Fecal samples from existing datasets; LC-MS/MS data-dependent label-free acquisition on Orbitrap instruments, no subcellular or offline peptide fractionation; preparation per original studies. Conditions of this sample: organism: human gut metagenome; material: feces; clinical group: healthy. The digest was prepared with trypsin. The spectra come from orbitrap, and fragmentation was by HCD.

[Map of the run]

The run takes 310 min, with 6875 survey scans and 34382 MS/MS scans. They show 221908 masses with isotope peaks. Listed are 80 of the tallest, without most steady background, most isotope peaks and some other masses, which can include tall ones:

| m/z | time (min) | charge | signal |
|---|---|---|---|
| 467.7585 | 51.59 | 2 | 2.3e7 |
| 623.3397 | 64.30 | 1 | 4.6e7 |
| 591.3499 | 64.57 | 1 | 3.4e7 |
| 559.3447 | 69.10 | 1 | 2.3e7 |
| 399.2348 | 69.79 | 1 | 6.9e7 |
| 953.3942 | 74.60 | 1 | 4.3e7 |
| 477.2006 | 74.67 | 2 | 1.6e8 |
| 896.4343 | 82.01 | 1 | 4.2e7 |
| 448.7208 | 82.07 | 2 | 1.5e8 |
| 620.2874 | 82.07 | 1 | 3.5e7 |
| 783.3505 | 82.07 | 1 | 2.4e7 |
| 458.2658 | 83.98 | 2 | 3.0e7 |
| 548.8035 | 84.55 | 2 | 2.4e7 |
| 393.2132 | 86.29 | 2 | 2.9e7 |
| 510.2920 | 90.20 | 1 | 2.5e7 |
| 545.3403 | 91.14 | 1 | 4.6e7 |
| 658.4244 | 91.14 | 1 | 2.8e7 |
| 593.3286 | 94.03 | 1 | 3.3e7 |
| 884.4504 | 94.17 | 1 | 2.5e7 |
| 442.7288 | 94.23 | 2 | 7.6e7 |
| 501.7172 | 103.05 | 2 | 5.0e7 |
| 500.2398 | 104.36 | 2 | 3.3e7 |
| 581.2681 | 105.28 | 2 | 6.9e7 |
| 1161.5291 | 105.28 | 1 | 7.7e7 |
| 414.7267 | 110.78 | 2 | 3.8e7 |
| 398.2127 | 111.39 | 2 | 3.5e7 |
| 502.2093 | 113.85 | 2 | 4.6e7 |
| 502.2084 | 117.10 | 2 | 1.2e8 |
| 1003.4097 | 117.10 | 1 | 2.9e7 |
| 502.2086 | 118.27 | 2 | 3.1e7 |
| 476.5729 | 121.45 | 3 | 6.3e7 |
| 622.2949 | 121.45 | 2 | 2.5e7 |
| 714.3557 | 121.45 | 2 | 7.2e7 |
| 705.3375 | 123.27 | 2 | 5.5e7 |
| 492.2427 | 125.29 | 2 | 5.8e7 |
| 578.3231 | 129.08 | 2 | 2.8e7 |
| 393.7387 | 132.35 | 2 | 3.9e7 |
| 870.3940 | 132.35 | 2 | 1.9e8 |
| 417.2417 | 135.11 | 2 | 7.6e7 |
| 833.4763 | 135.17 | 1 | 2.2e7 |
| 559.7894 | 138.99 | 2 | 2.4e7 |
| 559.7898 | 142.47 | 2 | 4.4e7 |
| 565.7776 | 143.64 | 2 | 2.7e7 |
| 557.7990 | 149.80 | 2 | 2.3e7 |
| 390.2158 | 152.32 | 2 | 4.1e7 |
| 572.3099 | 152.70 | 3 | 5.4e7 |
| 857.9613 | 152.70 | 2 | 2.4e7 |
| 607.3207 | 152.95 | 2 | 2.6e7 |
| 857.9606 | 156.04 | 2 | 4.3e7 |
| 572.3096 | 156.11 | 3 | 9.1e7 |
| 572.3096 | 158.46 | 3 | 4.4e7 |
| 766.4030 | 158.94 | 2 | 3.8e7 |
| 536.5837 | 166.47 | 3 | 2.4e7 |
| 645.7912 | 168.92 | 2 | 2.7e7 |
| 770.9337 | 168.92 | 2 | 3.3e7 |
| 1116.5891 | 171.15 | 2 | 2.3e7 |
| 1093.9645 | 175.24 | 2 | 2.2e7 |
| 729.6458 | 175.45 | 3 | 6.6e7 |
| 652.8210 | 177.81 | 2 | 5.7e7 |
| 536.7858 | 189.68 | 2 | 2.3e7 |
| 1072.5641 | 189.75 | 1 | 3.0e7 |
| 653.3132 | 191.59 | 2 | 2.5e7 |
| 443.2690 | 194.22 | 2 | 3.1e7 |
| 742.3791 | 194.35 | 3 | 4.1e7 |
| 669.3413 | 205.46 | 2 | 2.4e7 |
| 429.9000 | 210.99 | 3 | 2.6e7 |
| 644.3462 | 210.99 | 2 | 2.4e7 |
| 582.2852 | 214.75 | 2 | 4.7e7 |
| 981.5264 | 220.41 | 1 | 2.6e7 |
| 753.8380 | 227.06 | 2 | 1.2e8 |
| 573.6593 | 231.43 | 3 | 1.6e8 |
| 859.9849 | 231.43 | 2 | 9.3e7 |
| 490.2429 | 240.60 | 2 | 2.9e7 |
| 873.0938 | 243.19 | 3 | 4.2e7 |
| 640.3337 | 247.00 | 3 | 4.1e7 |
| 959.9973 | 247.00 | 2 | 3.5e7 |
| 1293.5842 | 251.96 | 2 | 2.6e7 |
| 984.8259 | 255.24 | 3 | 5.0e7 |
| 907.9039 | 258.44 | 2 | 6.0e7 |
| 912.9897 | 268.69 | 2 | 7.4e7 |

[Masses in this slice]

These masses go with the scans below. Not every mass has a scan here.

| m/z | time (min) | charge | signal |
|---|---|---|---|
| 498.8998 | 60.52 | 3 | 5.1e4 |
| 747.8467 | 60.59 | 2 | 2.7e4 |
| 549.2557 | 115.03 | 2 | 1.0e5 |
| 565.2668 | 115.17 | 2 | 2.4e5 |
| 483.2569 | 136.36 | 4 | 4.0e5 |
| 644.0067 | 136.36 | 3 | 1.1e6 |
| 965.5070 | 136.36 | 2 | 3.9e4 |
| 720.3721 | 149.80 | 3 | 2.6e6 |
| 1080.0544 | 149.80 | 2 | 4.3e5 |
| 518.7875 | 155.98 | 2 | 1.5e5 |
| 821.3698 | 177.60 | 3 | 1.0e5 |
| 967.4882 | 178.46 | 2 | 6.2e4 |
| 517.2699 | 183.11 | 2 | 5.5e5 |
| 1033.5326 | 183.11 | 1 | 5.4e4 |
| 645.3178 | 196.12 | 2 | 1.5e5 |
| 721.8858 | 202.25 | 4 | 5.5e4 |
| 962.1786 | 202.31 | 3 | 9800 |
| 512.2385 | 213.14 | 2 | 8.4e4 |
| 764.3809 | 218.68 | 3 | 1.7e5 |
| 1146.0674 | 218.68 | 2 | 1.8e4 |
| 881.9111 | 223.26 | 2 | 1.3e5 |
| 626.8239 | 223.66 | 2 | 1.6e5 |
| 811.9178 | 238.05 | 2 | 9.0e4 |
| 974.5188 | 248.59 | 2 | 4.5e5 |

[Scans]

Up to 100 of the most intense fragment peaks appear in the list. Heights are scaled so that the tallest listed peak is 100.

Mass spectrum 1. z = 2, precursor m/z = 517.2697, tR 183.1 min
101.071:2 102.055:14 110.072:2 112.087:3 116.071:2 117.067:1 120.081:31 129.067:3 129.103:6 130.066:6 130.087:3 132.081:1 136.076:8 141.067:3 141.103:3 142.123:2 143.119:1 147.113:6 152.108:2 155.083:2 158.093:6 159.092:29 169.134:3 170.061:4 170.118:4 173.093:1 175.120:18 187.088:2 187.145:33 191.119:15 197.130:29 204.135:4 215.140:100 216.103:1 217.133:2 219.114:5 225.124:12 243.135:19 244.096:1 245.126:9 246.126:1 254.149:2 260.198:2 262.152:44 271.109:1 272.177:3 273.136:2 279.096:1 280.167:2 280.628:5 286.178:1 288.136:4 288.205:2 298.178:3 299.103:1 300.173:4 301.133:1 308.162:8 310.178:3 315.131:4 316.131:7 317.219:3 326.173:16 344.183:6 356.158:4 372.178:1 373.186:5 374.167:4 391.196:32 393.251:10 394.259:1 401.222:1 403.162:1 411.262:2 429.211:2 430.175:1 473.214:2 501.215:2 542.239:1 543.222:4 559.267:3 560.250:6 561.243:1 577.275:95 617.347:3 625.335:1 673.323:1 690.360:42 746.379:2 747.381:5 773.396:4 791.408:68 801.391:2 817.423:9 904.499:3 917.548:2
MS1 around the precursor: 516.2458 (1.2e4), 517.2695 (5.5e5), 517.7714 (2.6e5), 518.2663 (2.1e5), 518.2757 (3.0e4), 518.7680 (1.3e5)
Marked peaks:
175.120,y1
262.152,y2
391.196,y3
577.275,y4
690.360,y5
791.408,y6
904.499,y7
243.135,b2
344.183,b3
158.093,y1-17
245.126,y2-17
373.186,y3-18
374.167,y3-17
559.267,y4-18
560.250,y4-17
280.628,y4-17(2+)
773.396,y6-18
225.124,b2-18
326.173,b3-18
625.335,b5-18
102.055,a1
215.140,a2
272.177,LW-28 internal
288.136,WE-28 internal
300.173,LW internal
316.131,WE internal
401.222,TLW internal
403.162,WES internal
112.087,Imm-R-17
159.092,Imm-W
Assignment: ELTLWESR, 0.99

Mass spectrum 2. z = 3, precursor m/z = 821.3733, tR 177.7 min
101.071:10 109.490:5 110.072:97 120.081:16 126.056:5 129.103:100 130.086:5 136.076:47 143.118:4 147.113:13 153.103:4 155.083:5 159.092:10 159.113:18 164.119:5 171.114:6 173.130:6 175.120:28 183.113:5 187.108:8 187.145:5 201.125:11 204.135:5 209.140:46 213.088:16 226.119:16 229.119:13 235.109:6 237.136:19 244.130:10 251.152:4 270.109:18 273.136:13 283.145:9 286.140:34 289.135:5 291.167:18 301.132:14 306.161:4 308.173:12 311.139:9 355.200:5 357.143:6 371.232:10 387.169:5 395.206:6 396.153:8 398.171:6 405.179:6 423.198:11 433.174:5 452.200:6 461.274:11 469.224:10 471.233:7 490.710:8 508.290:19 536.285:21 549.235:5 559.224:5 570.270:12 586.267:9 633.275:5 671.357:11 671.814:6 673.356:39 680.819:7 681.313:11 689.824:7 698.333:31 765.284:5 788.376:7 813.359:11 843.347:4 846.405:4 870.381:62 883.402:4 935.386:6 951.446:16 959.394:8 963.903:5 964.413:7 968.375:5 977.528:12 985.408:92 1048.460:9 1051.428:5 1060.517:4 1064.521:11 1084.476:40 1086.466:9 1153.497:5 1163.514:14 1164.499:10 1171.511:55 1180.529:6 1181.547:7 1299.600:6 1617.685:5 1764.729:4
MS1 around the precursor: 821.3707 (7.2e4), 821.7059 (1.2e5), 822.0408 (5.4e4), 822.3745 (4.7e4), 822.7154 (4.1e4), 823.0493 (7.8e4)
Marked peaks:
175.120,y1
306.161,y2
469.224,y3
570.270,y4
698.333,y5
813.359,y6
870.381,y7
985.408,y8
1084.476,y9
1171.511,y10
1299.600,y11
229.119,b2
286.140,b3
536.285,b5
1163.514,b10
689.824,b12(2+)
289.135,y2-17
452.200,y3-17
681.313,y5-17
968.375,y8-17
1153.497,y10-18
680.819,b12-18(2+)
201.125,a2
508.290,a5
143.118,GL-28 internal
159.113,SV-28 internal
171.114,GL internal
187.108,SV internal
235.109,FS internal
244.130,DK internal
251.152,LH internal
273.136,HY-28 internal
283.145,YF-28 internal
301.132,HY internal
308.173,GLH internal
311.139,YF internal
398.171,YFS internal
423.198,DGLH internal
101.071,Imm-Q
110.072,Imm-H
120.081,Imm-F
136.076,Imm-Y
Assignment: IDGLHYFSDDKSVDGDQTYMR, 0.99

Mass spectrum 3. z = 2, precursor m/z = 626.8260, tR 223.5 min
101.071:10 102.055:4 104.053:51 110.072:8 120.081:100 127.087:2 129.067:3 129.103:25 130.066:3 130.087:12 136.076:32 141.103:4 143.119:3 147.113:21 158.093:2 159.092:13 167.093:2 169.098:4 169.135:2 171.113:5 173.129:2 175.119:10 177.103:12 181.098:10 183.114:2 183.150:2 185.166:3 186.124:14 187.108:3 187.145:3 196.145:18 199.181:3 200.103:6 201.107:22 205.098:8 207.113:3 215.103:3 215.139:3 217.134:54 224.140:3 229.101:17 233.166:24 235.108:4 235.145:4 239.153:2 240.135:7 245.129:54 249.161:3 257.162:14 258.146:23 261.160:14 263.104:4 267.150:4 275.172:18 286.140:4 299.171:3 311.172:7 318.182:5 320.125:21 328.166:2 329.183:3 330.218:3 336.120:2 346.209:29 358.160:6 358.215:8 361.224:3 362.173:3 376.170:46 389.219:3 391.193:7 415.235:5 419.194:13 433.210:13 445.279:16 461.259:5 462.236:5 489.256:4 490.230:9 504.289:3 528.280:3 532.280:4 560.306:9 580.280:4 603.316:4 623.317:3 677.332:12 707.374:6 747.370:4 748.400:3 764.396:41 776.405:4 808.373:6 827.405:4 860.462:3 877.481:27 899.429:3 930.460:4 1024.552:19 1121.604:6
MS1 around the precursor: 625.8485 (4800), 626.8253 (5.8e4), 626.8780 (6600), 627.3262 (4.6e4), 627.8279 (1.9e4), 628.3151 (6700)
Marked peaks:
147.113,y1
275.172,y2
346.209,y3
445.279,y4
560.306,y5
707.374,y6
764.396,y7
877.481,y8
1024.552,y9
1121.604,y10
229.101,b2
376.170,b3
489.256,b4
808.373,b7
129.103,y1-18
130.087,y1-17
257.162,y2-18
258.146,y2-17
329.183,y3-17
747.370,y7-17
860.462,y8-17
358.160,b3-18
201.107,a2
461.259,a4
143.119,IG-28 internal
171.113,IG internal
177.103,GF-28 internal
187.108,DV-28 internal
200.103,AQ internal
205.098,GF internal
215.103,DV internal
217.134,PF-28 internal
233.166,FI-28 internal
235.108,FD-28 internal
245.129,PF internal
261.160,FI internal
263.104,FD internal
286.140,DVA internal
299.171,VAQ internal
318.182,FIG internal
320.125,GFD internal
358.215,PFI internal
362.173,FDV internal
415.235,PFIG internal
419.194,GFDV internal
433.210,IGFD internal
677.332,PFIGFD internal
101.071,Imm-Q
104.053,Imm-M
120.081,Imm-F
Assignment: MPFIGFDVAQK, 0.99

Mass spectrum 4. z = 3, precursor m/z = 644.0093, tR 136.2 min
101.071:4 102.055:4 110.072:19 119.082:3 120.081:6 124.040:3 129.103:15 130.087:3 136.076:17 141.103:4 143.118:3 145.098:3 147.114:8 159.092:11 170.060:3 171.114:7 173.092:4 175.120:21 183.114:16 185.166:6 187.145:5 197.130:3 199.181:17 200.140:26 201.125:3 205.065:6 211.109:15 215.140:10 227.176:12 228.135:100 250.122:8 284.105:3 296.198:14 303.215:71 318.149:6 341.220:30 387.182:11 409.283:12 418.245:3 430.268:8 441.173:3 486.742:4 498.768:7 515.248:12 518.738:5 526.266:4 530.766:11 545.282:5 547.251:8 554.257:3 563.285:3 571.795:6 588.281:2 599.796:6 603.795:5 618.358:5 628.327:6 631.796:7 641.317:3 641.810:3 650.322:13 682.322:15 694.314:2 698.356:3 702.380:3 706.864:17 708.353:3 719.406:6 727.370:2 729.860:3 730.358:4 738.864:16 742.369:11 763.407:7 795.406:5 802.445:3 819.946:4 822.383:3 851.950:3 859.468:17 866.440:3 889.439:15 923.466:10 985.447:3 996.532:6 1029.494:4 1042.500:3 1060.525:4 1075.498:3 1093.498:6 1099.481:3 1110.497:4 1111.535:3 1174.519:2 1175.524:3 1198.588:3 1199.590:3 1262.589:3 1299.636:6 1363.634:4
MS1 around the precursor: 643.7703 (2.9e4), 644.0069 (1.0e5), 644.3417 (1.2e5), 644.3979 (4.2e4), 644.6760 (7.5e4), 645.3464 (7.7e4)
Marked peaks:
175.120,y1
303.215,y2
418.245,y3
618.358,y5
719.406,y6
866.440,y7
923.466,y8
1060.525,y9
530.766,y9(2+)
588.281,y10(2+)
1262.589,y11
631.796,y11(2+)
1363.634,y12
682.322,y12(2+)
738.864,y13(2+)
795.406,y14(2+)
851.950,y15(2+)
228.135,b2
341.220,b3
702.380,y6-17
802.445,y7-64
859.468,y8-64
996.532,y9-64
498.768,y9-64(2+)
1198.588,y11-64
599.796,y11-64(2+)
1299.636,y12-64
650.322,y12-64(2+)
706.864,y13-64(2+)
729.860,y13-18(2+)
763.407,y14-64(2+)
819.946,y15-64(2+)
211.109,b2-17
698.356,b13-18(2+)
200.140,a2
183.114,TV-18 internal
187.145,IT-28 internal
197.130,IT-18 internal
199.181,LI-28 internal
201.125,TV internal
205.065,GM[Oxidation] internal
215.140,IT internal
227.176,LI internal
441.173,TSDH internal
110.072,Imm-H
730.358,y13-18(2+) iso1
1199.590,y11-64 iso1
Assignment: LNLIITSDHGM[Oxidation]TTVDKR, 0.99

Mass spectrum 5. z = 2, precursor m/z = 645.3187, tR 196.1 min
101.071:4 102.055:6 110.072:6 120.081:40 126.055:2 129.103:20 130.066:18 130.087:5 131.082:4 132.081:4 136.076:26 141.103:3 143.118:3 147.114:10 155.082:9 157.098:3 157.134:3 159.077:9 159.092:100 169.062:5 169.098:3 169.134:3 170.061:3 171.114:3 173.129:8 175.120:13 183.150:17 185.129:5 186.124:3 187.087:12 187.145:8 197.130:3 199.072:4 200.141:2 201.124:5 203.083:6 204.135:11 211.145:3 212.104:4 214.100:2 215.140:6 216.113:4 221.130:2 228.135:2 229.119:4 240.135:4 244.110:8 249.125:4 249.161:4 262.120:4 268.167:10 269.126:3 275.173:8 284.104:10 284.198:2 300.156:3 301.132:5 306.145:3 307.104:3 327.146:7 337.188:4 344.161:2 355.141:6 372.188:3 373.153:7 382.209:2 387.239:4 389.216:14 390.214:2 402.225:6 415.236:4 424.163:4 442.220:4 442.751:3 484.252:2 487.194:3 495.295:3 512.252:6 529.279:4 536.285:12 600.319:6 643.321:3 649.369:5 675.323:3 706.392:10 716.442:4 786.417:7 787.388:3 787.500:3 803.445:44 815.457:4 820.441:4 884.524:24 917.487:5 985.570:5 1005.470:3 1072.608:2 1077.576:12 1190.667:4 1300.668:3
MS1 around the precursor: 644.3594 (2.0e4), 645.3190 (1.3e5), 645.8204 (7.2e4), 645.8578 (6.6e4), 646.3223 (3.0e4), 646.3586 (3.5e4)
Marked peaks:
147.114,y1
204.135,y2
275.173,y3
389.216,y4
536.285,y5
649.369,y6
706.392,y7
803.445,y8
402.225,y8(2+)
917.487,y9
373.153,b3
487.194,b4
129.103,y1-18
130.087,y1-17
186.124,y2-18
372.188,y4-17
786.417,y8-17
169.062,b2-18
355.141,b3-18
102.055,a1
159.077,a2
143.118,GL-28 internal
155.082,PG internal
171.114,GL internal
212.104,NP internal
216.113,GW-28 internal
244.110,GW internal
262.120,FN internal
268.167,PGL internal
269.126,NPG internal
301.132,WN internal
382.209,NPGL internal
415.236,PGLF internal
529.279,PGLFN internal
600.319,PGLFNA internal
120.081,Imm-F
159.092,Imm-W
Assignment: EGWNPGLFNAGK, 0.99

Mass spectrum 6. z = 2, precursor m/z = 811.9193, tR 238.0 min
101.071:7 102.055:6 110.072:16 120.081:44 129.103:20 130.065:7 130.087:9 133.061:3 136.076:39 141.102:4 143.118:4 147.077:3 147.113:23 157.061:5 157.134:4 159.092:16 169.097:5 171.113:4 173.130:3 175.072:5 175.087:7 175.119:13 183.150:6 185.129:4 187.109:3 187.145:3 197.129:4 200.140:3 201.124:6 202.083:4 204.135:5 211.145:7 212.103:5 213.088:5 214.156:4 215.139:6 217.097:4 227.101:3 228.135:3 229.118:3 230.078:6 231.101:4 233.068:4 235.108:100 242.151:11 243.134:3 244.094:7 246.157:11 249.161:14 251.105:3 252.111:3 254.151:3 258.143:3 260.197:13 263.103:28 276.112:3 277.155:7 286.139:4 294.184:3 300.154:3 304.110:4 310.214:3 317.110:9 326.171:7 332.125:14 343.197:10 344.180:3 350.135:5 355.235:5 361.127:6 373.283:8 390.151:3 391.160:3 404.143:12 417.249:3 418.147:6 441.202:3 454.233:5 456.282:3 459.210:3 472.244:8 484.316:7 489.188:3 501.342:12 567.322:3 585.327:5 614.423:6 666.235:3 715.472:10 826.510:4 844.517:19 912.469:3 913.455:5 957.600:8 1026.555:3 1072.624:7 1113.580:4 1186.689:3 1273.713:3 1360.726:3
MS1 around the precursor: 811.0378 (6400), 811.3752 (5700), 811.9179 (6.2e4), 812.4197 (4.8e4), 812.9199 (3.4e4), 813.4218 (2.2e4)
Marked peaks:
147.113,y1
260.197,y2
373.283,y3
501.342,y4
614.423,y5
715.472,y6
844.517,y7
957.600,y8
1072.624,y9
1186.689,y10
1273.713,y11
1360.726,y12
263.103,b2
350.135,b3
666.235,b6
129.103,y1-18
130.087,y1-17
484.316,y4-17
826.510,y7-18
585.327,y10-17(2+)
332.125,b3-18
235.108,a2
147.077,SS-28 internal
157.061,SS-18 internal
175.072,SS internal
187.145,TI-28 internal
197.129,TI-18 internal
201.124,DI-28 internal
202.083,SN internal
214.156,IQ-28 internal
215.139,TI internal
229.118,DI internal
230.078,ND internal
242.151,IQ internal
243.134,IE internal
317.110,SND internal
326.171,IET-18 internal
343.197,TIQ internal
344.180,IET internal
355.235,IQI internal
404.143,SSND internal
456.282,TIQI internal
459.210,DIET internal
472.244,ETIQ internal
101.071,Imm-Q
102.055,Imm-E
120.081,Imm-F
Assignment: DFSSNDIETIQILK, 0.99

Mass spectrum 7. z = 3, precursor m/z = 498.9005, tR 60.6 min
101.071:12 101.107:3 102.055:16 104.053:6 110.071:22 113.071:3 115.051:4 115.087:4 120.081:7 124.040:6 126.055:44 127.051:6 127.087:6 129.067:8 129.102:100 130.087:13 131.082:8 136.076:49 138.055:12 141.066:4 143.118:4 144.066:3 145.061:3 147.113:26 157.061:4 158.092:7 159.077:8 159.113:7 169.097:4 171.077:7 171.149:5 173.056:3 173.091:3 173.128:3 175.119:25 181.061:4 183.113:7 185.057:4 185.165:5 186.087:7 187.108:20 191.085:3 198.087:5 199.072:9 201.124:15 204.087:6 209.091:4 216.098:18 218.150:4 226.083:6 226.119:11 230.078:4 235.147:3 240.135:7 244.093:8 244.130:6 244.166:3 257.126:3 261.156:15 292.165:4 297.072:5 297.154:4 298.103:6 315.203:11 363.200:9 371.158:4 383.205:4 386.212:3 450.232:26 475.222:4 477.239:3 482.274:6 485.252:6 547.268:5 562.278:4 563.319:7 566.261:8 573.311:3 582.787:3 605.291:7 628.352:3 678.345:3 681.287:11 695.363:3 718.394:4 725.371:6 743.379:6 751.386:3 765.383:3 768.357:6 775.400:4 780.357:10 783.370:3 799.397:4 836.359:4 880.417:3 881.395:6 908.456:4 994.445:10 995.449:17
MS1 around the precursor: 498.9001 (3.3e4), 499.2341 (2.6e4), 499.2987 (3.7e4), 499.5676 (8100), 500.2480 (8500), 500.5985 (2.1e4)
Marked peaks:
147.113,y1
261.156,y2
131.082,y2(2+)
566.261,y5
681.287,y6
780.357,y7
908.456,y8
547.268,y10(2+)
582.787,y11(2+)
244.093,b2
129.102,y1-18
130.087,y1-17
244.130,y2-17
226.083,b2-18
216.098,a2
101.071,Imm-Q
101.107,Imm-K
102.055,Imm-E
104.053,Imm-M
Assignment: NESAGQKVDSSMNK, 0.99

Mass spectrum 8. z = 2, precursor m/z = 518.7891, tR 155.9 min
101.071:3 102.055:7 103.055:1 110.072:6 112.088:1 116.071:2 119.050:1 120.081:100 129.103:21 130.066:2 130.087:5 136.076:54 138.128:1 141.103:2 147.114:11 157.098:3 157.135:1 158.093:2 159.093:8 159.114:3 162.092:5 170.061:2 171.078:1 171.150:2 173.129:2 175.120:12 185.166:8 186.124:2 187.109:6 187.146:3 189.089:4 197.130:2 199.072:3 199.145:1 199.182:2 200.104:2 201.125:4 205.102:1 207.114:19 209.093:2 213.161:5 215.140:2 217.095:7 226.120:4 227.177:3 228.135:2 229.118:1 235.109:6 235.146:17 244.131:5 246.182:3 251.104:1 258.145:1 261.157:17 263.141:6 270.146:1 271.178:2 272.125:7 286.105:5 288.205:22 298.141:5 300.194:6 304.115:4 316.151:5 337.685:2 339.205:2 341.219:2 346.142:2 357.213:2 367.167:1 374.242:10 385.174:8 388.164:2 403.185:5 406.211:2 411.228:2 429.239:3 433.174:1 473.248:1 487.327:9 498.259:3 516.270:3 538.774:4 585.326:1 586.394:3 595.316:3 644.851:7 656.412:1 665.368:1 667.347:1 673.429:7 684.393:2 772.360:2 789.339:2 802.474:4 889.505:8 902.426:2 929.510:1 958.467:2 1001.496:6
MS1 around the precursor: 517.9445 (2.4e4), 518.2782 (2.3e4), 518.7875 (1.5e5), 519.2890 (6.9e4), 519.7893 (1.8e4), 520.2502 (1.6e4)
Marked peaks:
147.114,y1
261.157,y2
374.242,y3
487.327,y4
586.394,y5
673.429,y6
802.474,y7
889.505,y8
235.109,b2
129.103,y1-18
130.087,y1-17
244.131,y2-17
357.213,y3-17
346.142,b3-18
433.174,b4-18
207.114,a2
286.105,SES-18 internal
298.141,ESV-18 internal
300.194,SVL internal
304.115,SES internal
316.151,ESV internal
341.219,LLN internal
403.185,SESV internal
429.239,ESVL internal
102.055,Imm-E
120.081,Imm-F
Assignment: FSESVLLNK, 0.99

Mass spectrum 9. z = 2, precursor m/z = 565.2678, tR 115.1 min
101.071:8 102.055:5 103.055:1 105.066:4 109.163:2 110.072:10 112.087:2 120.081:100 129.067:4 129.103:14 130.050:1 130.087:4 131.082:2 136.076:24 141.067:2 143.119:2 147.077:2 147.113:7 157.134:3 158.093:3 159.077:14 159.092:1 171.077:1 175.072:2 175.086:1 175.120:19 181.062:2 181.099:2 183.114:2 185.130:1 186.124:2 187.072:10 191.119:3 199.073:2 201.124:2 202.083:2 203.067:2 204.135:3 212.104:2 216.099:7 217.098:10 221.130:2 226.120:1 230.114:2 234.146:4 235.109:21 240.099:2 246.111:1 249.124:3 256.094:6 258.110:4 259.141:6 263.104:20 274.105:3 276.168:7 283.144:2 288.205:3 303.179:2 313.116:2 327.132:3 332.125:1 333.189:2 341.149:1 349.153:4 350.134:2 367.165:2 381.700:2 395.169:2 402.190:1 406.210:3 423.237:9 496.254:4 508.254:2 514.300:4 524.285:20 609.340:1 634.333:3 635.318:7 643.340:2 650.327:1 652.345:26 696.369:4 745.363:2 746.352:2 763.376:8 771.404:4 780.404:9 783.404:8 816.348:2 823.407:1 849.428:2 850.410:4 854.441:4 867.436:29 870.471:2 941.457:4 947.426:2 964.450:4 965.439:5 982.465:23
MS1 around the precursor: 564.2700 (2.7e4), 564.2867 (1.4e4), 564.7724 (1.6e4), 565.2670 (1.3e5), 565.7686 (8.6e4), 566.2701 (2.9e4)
Marked peaks:
175.120,y1
276.168,y2
423.237,y3
524.285,y4
652.345,y5
780.404,y6
867.436,y7
982.465,y8
263.104,b2
350.134,b3
158.093,y1-17
259.141,y2-17
406.210,y3-17
634.333,y5-18
635.318,y5-17
763.376,y6-17
381.700,y6-18(2+)
849.428,y7-18
850.410,y7-17
964.450,y8-18
965.439,y8-17
332.125,b3-18
235.109,a2
175.072,DS-28 internal
203.067,DS internal
212.104,QT-18 internal
216.099,SQ internal
221.130,TF-28 internal
230.114,QT internal
249.124,TF internal
101.071,Imm-Q
112.087,Imm-R-17
120.081,Imm-F
Assignment: FDSQQTFTR, 0.99

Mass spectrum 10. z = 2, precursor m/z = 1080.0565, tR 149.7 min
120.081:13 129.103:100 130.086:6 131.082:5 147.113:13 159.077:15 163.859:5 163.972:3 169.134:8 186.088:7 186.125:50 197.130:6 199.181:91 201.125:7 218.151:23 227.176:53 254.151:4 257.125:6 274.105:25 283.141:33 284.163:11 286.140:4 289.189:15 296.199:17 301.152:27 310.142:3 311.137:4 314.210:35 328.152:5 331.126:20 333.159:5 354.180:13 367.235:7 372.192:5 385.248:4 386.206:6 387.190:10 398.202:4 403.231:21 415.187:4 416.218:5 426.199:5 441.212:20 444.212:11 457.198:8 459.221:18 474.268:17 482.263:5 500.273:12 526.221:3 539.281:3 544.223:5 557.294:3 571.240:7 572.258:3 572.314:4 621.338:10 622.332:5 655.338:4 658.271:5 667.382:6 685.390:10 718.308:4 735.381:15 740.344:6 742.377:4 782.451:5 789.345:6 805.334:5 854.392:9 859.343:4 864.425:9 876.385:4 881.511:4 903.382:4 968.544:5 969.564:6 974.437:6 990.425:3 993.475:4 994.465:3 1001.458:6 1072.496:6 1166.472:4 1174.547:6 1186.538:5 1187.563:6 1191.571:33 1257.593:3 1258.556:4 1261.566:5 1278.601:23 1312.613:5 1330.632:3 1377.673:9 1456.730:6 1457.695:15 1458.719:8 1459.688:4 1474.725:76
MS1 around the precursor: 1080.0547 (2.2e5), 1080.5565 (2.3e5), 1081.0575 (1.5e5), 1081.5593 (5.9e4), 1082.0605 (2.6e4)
Marked peaks:
147.113,y1
218.151,y2
289.189,y3
403.231,y4
474.268,y5
621.338,y6
735.381,y7
864.425,y8
993.475,y9
1191.571,y11
1278.601,y12
1377.673,y13
1474.725,y14
227.176,b2
314.210,b3
385.248,b4
500.273,b5
557.294,b6
685.390,b7
782.451,b8
881.511,b9
968.544,b10
129.103,y1-18
130.086,y1-17
201.125,y2-17
386.206,y4-17
1174.547,y11-17
1261.566,y12-17
1457.695,y14-17
296.199,b3-18
367.235,b4-18
482.263,b5-18
539.281,b6-18
667.382,b7-18
199.181,a2
131.082,SA-28 internal
159.077,SA internal
169.134,PV-28 internal
186.088,AN internal
186.125,GK internal
197.130,PV internal
257.125,ANA internal
274.105,SAD internal
284.163,PVS internal
286.140,SPT internal
301.152,DGK internal
310.142,PTE-18 internal
328.152,PTE internal
331.126,SADG internal
333.159,NFA internal
372.192,ADGK internal
387.190,ISAD internal
415.187,SPTE internal
457.198,PTEE internal
571.240,PTEEN internal
718.308,PTEENF internal
120.081,Imm-F
Assignment: LISADGKPVSPTEENFANAAK, 0.99

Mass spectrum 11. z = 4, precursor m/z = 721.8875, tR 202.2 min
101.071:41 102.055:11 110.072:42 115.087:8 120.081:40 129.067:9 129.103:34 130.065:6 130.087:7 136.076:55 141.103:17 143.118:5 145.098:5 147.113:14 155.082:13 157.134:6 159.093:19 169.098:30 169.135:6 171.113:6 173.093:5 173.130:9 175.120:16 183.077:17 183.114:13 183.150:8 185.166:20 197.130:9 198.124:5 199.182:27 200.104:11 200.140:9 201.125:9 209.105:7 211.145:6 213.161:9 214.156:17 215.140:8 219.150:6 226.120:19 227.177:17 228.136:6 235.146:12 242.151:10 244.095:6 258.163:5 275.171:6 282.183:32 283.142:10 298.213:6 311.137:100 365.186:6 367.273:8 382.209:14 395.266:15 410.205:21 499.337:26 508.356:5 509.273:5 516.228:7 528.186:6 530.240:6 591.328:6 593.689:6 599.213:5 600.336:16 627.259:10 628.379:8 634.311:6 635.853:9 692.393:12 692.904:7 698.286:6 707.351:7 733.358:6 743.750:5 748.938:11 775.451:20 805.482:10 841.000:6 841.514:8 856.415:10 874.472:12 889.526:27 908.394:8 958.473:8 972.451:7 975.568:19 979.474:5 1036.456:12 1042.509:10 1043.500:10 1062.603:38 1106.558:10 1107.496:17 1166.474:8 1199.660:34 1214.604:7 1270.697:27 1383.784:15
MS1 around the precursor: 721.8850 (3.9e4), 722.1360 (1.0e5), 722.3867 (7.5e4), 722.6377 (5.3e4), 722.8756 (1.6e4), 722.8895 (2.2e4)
Marked peaks:
147.113,y1
499.337,y4
628.379,y5
775.451,y6
975.568,y8
1062.603,y9
1199.660,y10
600.336,y10(2+)
1270.697,y11
635.853,y11(2+)
1383.784,y12
692.393,y12(2+)
748.938,y13(2+)
805.482,y14(2+)
841.000,y15(2+)
889.526,y16(2+)
743.750,y20(3+)
183.077,b2
311.137,b3
410.205,b4
509.273,b5
908.394,b8
1036.456,b9
1107.496,b10
129.103,y1-18
130.087,y1-17
591.328,y10-18(2+)
1043.500,b10-64
155.082,a2
283.142,a3
382.209,a4
141.103,AP-28 internal
169.098,AP internal
169.135,PV-28 internal
173.130,TV-28 internal
183.114,TV-18 internal
197.130,PV internal
199.182,LI-28 internal
200.104,AQ internal
200.140,QV-28 internal
201.125,TV internal
209.105,AH internal
227.177,LI internal
228.136,QV internal
244.095,DQ internal
282.183,PAL internal
298.213,ALI internal
395.266,PALI internal
508.356,PALII internal
528.186,M[Oxidation]HDQ internal
101.071,Imm-Q
102.055,Imm-E
110.072,Imm-H
120.081,Imm-F
Assignment: [Gln->pyro-Glu]-QAQVVM[Oxidation]HDQAPALIIAHSTVFEPVRK, 0.99

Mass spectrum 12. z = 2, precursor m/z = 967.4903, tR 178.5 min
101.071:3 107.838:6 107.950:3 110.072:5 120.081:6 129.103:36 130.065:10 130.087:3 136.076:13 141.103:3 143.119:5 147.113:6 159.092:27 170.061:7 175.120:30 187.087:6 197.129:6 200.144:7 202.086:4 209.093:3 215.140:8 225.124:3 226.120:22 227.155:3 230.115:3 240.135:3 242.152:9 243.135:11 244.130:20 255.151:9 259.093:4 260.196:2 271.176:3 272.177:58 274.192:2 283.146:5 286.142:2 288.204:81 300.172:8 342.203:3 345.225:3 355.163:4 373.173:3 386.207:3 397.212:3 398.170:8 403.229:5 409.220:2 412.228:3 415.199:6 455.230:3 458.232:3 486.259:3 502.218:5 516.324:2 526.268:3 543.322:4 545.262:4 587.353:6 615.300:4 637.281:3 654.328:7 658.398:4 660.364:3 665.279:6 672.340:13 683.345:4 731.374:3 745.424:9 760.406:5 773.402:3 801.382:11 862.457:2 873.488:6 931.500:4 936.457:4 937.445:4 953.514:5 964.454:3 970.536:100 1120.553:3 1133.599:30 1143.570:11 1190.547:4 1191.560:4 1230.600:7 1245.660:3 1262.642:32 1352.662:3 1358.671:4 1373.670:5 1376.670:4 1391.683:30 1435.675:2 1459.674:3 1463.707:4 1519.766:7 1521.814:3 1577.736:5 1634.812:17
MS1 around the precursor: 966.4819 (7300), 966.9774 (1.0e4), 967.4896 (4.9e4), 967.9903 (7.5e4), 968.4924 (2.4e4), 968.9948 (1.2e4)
Marked peaks:
175.120,y1
288.204,y2
403.229,y3
516.324,y4
587.353,y5
658.398,y6
745.424,y7
873.488,y8
970.536,y9
1133.599,y10
1262.642,y11
1391.683,y12
1519.766,y13
1634.812,y14
300.172,b2
415.199,b3
672.340,b5
801.382,b6
964.454,b7
271.176,y2-17
386.207,y3-17
953.514,y9-17
1373.670,y12-18
526.268,b4-17
654.328,b5-18
272.177,a2
226.120,PQ internal
230.115,SAA internal
244.130,DK internal
259.093,EE internal
342.203,IDL internal
355.163,DKE-18 internal
373.173,DKE internal
455.230,PQSAA internal
486.259,IDKE internal
502.218,DKEE internal
101.071,Imm-Q
136.076,Imm-Y
159.092,Imm-W
Assignment: WIDKEEYPQSAAIDLR, 0.99

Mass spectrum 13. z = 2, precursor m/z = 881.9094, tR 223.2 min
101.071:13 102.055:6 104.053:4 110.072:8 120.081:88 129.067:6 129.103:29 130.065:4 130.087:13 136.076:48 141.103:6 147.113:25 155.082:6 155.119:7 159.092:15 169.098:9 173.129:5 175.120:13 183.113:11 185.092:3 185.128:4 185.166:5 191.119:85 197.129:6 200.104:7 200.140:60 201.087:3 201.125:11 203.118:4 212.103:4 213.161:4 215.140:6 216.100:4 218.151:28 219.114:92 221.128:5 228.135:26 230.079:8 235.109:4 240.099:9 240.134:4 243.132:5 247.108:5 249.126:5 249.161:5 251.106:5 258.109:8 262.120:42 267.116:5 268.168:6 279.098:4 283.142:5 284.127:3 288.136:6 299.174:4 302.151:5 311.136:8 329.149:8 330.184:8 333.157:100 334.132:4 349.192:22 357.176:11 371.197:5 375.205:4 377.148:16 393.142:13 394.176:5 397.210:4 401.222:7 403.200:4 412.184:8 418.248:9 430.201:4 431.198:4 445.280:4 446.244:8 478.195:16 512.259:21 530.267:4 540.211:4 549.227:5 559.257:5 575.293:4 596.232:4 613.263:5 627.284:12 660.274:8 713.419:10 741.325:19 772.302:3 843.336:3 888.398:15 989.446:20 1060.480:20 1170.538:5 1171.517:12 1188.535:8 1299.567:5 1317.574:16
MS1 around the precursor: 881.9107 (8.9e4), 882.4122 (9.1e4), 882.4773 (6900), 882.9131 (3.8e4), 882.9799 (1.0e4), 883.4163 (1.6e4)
Marked peaks:
147.113,y1
218.151,y2
349.192,y3
512.259,y4
627.284,y5
741.325,y6
888.398,y7
989.446,y8
1060.480,y9
1188.535,y10
1317.574,y11
219.114,b2
333.157,b3
446.244,b4
575.293,b5
129.103,y1-18
130.087,y1-17
200.140,y2-18
201.125,y2-17
1170.538,y10-18
1171.517,y10-17
1299.567,y11-18
191.119,a2
418.248,a4
200.104,QA internal
221.128,TF-28 internal
228.135,NI internal
230.079,ND internal
240.099,EQ-18 internal
249.126,TF internal
251.106,DY-28 internal
258.109,EQ internal
262.120,FN internal
279.098,DY internal
311.136,EQA-18 internal
329.149,EQA internal
357.176,NIE internal
371.197,IEQ internal
375.205,FNI internal
377.148,FND internal
393.142,NDY internal
478.195,TFND internal
540.211,FNDY internal
101.071,Imm-Q
102.055,Imm-E
104.053,Imm-M
120.081,Imm-F
136.076,Imm-Y
Assignment: AFNIEQATFNDYMAK, 0.99

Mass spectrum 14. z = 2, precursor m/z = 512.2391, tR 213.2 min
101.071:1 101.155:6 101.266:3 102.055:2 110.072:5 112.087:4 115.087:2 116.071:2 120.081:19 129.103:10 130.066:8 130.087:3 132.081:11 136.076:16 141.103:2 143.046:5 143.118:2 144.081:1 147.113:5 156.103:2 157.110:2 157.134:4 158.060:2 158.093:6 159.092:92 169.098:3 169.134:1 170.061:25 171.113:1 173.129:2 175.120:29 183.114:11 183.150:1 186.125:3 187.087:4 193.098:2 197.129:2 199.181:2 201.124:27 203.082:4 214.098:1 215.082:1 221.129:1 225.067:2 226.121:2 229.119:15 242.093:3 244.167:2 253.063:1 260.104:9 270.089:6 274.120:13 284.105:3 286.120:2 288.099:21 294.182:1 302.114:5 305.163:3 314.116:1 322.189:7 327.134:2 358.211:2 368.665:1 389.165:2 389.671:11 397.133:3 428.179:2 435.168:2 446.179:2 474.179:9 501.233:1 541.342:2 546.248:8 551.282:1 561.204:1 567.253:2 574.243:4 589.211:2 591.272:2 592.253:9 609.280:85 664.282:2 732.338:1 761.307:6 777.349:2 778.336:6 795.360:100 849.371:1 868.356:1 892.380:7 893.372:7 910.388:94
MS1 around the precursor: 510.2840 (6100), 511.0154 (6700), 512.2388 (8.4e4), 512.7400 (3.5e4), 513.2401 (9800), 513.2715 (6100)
Marked peaks: no ion series assigned
Assignment: none found

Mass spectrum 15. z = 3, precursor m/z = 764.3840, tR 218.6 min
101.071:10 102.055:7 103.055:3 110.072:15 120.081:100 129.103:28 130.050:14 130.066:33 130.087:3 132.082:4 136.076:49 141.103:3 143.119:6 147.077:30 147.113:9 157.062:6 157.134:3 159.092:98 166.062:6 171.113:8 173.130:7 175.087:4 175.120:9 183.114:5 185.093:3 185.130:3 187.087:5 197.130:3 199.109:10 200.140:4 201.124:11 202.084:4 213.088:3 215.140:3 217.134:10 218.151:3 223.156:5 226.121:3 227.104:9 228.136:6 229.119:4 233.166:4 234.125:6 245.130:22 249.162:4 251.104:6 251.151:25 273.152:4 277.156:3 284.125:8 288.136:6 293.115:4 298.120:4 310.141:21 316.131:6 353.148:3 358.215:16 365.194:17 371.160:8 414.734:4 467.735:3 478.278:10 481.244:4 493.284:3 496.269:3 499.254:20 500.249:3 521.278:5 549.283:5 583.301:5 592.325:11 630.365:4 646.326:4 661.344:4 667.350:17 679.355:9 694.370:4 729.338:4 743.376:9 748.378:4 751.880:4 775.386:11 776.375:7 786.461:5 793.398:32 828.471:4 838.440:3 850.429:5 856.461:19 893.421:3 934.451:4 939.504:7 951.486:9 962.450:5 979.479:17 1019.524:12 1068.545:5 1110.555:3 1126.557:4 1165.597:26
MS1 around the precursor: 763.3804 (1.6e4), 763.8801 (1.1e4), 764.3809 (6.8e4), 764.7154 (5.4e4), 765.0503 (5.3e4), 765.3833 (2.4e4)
Marked peaks:
147.077,y1
310.141,y2
667.350,y5
939.504,y8
1068.545,y9
1165.597,y10
583.301,y10(2+)
251.151,b2
365.194,b3
478.278,b4
592.325,b5
679.355,b6
793.398,b7
979.479,b8
1126.557,b9
130.050,y1-17
293.115,y2-17
661.344,b6-18
775.386,b7-18
776.375,b7-17
962.450,b8-17
481.244,b8-18(2+)
223.156,a2
951.486,a8
199.109,PE-28 internal
200.140,NL-28 internal
202.084,NS internal
217.134,FP-28 internal
227.104,PE internal
228.136,NL internal
245.130,FP internal
249.162,IY-28 internal
277.156,IY internal
284.125,PEG internal
358.215,PFI internal
371.160,PEGS internal
499.254,PEGSK internal
521.278,PFIY internal
101.071,Imm-Q
102.055,Imm-E
110.072,Imm-H
120.081,Imm-F
136.076,Imm-Y
159.092,Imm-W
Assignment: LHNLNSNWFPEGSKPFIYQ, 0.99

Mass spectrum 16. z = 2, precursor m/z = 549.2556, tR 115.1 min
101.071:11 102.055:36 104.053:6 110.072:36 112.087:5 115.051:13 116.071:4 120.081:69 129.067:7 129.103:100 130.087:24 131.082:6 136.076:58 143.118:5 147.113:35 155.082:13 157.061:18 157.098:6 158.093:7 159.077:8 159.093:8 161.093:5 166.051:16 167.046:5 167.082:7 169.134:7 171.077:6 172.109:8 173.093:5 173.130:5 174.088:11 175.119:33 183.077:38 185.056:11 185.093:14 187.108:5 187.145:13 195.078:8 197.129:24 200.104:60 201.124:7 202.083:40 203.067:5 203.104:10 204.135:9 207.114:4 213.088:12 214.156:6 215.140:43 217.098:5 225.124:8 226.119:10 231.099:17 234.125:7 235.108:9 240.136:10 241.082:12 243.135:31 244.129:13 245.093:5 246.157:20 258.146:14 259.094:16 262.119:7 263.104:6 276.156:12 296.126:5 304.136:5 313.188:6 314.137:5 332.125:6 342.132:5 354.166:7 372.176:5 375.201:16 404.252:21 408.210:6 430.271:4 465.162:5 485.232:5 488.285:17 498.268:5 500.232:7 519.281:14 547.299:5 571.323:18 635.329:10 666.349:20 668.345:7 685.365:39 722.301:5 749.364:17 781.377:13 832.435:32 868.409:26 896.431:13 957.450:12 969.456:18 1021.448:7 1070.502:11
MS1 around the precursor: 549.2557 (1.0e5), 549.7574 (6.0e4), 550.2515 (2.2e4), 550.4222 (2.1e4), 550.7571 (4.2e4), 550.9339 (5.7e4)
Marked peaks:
175.119,y1
246.157,y2
375.201,y3
488.285,y4
749.364,y6
896.431,y7
202.083,b2
158.093,y1-17
571.323,y5-64
685.365,y6-64
832.435,y7-64
185.056,b2-17
332.125,b3-17
174.088,a2
102.055,Imm-E
104.053,Imm-M
112.087,Imm-R-17
120.081,Imm-F
Assignment: SNFNM[Oxidation]LEAR, 0.99

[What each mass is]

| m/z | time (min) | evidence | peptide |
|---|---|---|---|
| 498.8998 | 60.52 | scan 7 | NESAGQKVDSSMNK |
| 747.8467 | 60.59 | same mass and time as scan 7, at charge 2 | NESAGQKVDSSMNK |
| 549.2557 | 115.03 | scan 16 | SNFNM[Oxidation]LEAR |
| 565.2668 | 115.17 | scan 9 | FDSQQTFTR |
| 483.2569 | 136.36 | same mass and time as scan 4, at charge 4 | LNLIITSDHGM[Oxidation]TTVDKR |
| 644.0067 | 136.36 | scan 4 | LNLIITSDHGM[Oxidation]TTVDKR |
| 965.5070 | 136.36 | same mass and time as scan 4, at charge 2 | LNLIITSDHGM[Oxidation]TTVDKR |
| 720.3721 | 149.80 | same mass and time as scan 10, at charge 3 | LISADGKPVSPTEENFANAAK |
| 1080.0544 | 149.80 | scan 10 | LISADGKPVSPTEENFANAAK |
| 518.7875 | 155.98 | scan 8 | FSESVLLNK |
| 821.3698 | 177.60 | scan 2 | IDGLHYFSDDKSVDGDQTYMR |
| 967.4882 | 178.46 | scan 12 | WIDKEEYPQSAAIDLR |
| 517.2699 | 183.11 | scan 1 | ELTLWESR |
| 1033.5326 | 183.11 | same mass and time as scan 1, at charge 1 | ELTLWESR |
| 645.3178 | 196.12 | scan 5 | EGWNPGLFNAGK |
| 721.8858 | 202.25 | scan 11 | [Gln->pyro-Glu]-QAQVVM[Oxidation]HDQAPALIIAHSTVFEPVRK |
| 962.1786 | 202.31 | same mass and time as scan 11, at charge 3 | [Gln->pyro-Glu]-QAQVVM[Oxidation]HDQAPALIIAHSTVFEPVRK |
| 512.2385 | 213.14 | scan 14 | unknown |
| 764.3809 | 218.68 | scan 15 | LHNLNSNWFPEGSKPFIYQ |
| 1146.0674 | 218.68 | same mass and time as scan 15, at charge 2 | LHNLNSNWFPEGSKPFIYQ |
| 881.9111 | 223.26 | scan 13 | AFNIEQATFNDYMAK |
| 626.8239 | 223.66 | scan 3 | MPFIGFDVAQK |
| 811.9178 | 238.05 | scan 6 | DFSSNDIETIQILK |
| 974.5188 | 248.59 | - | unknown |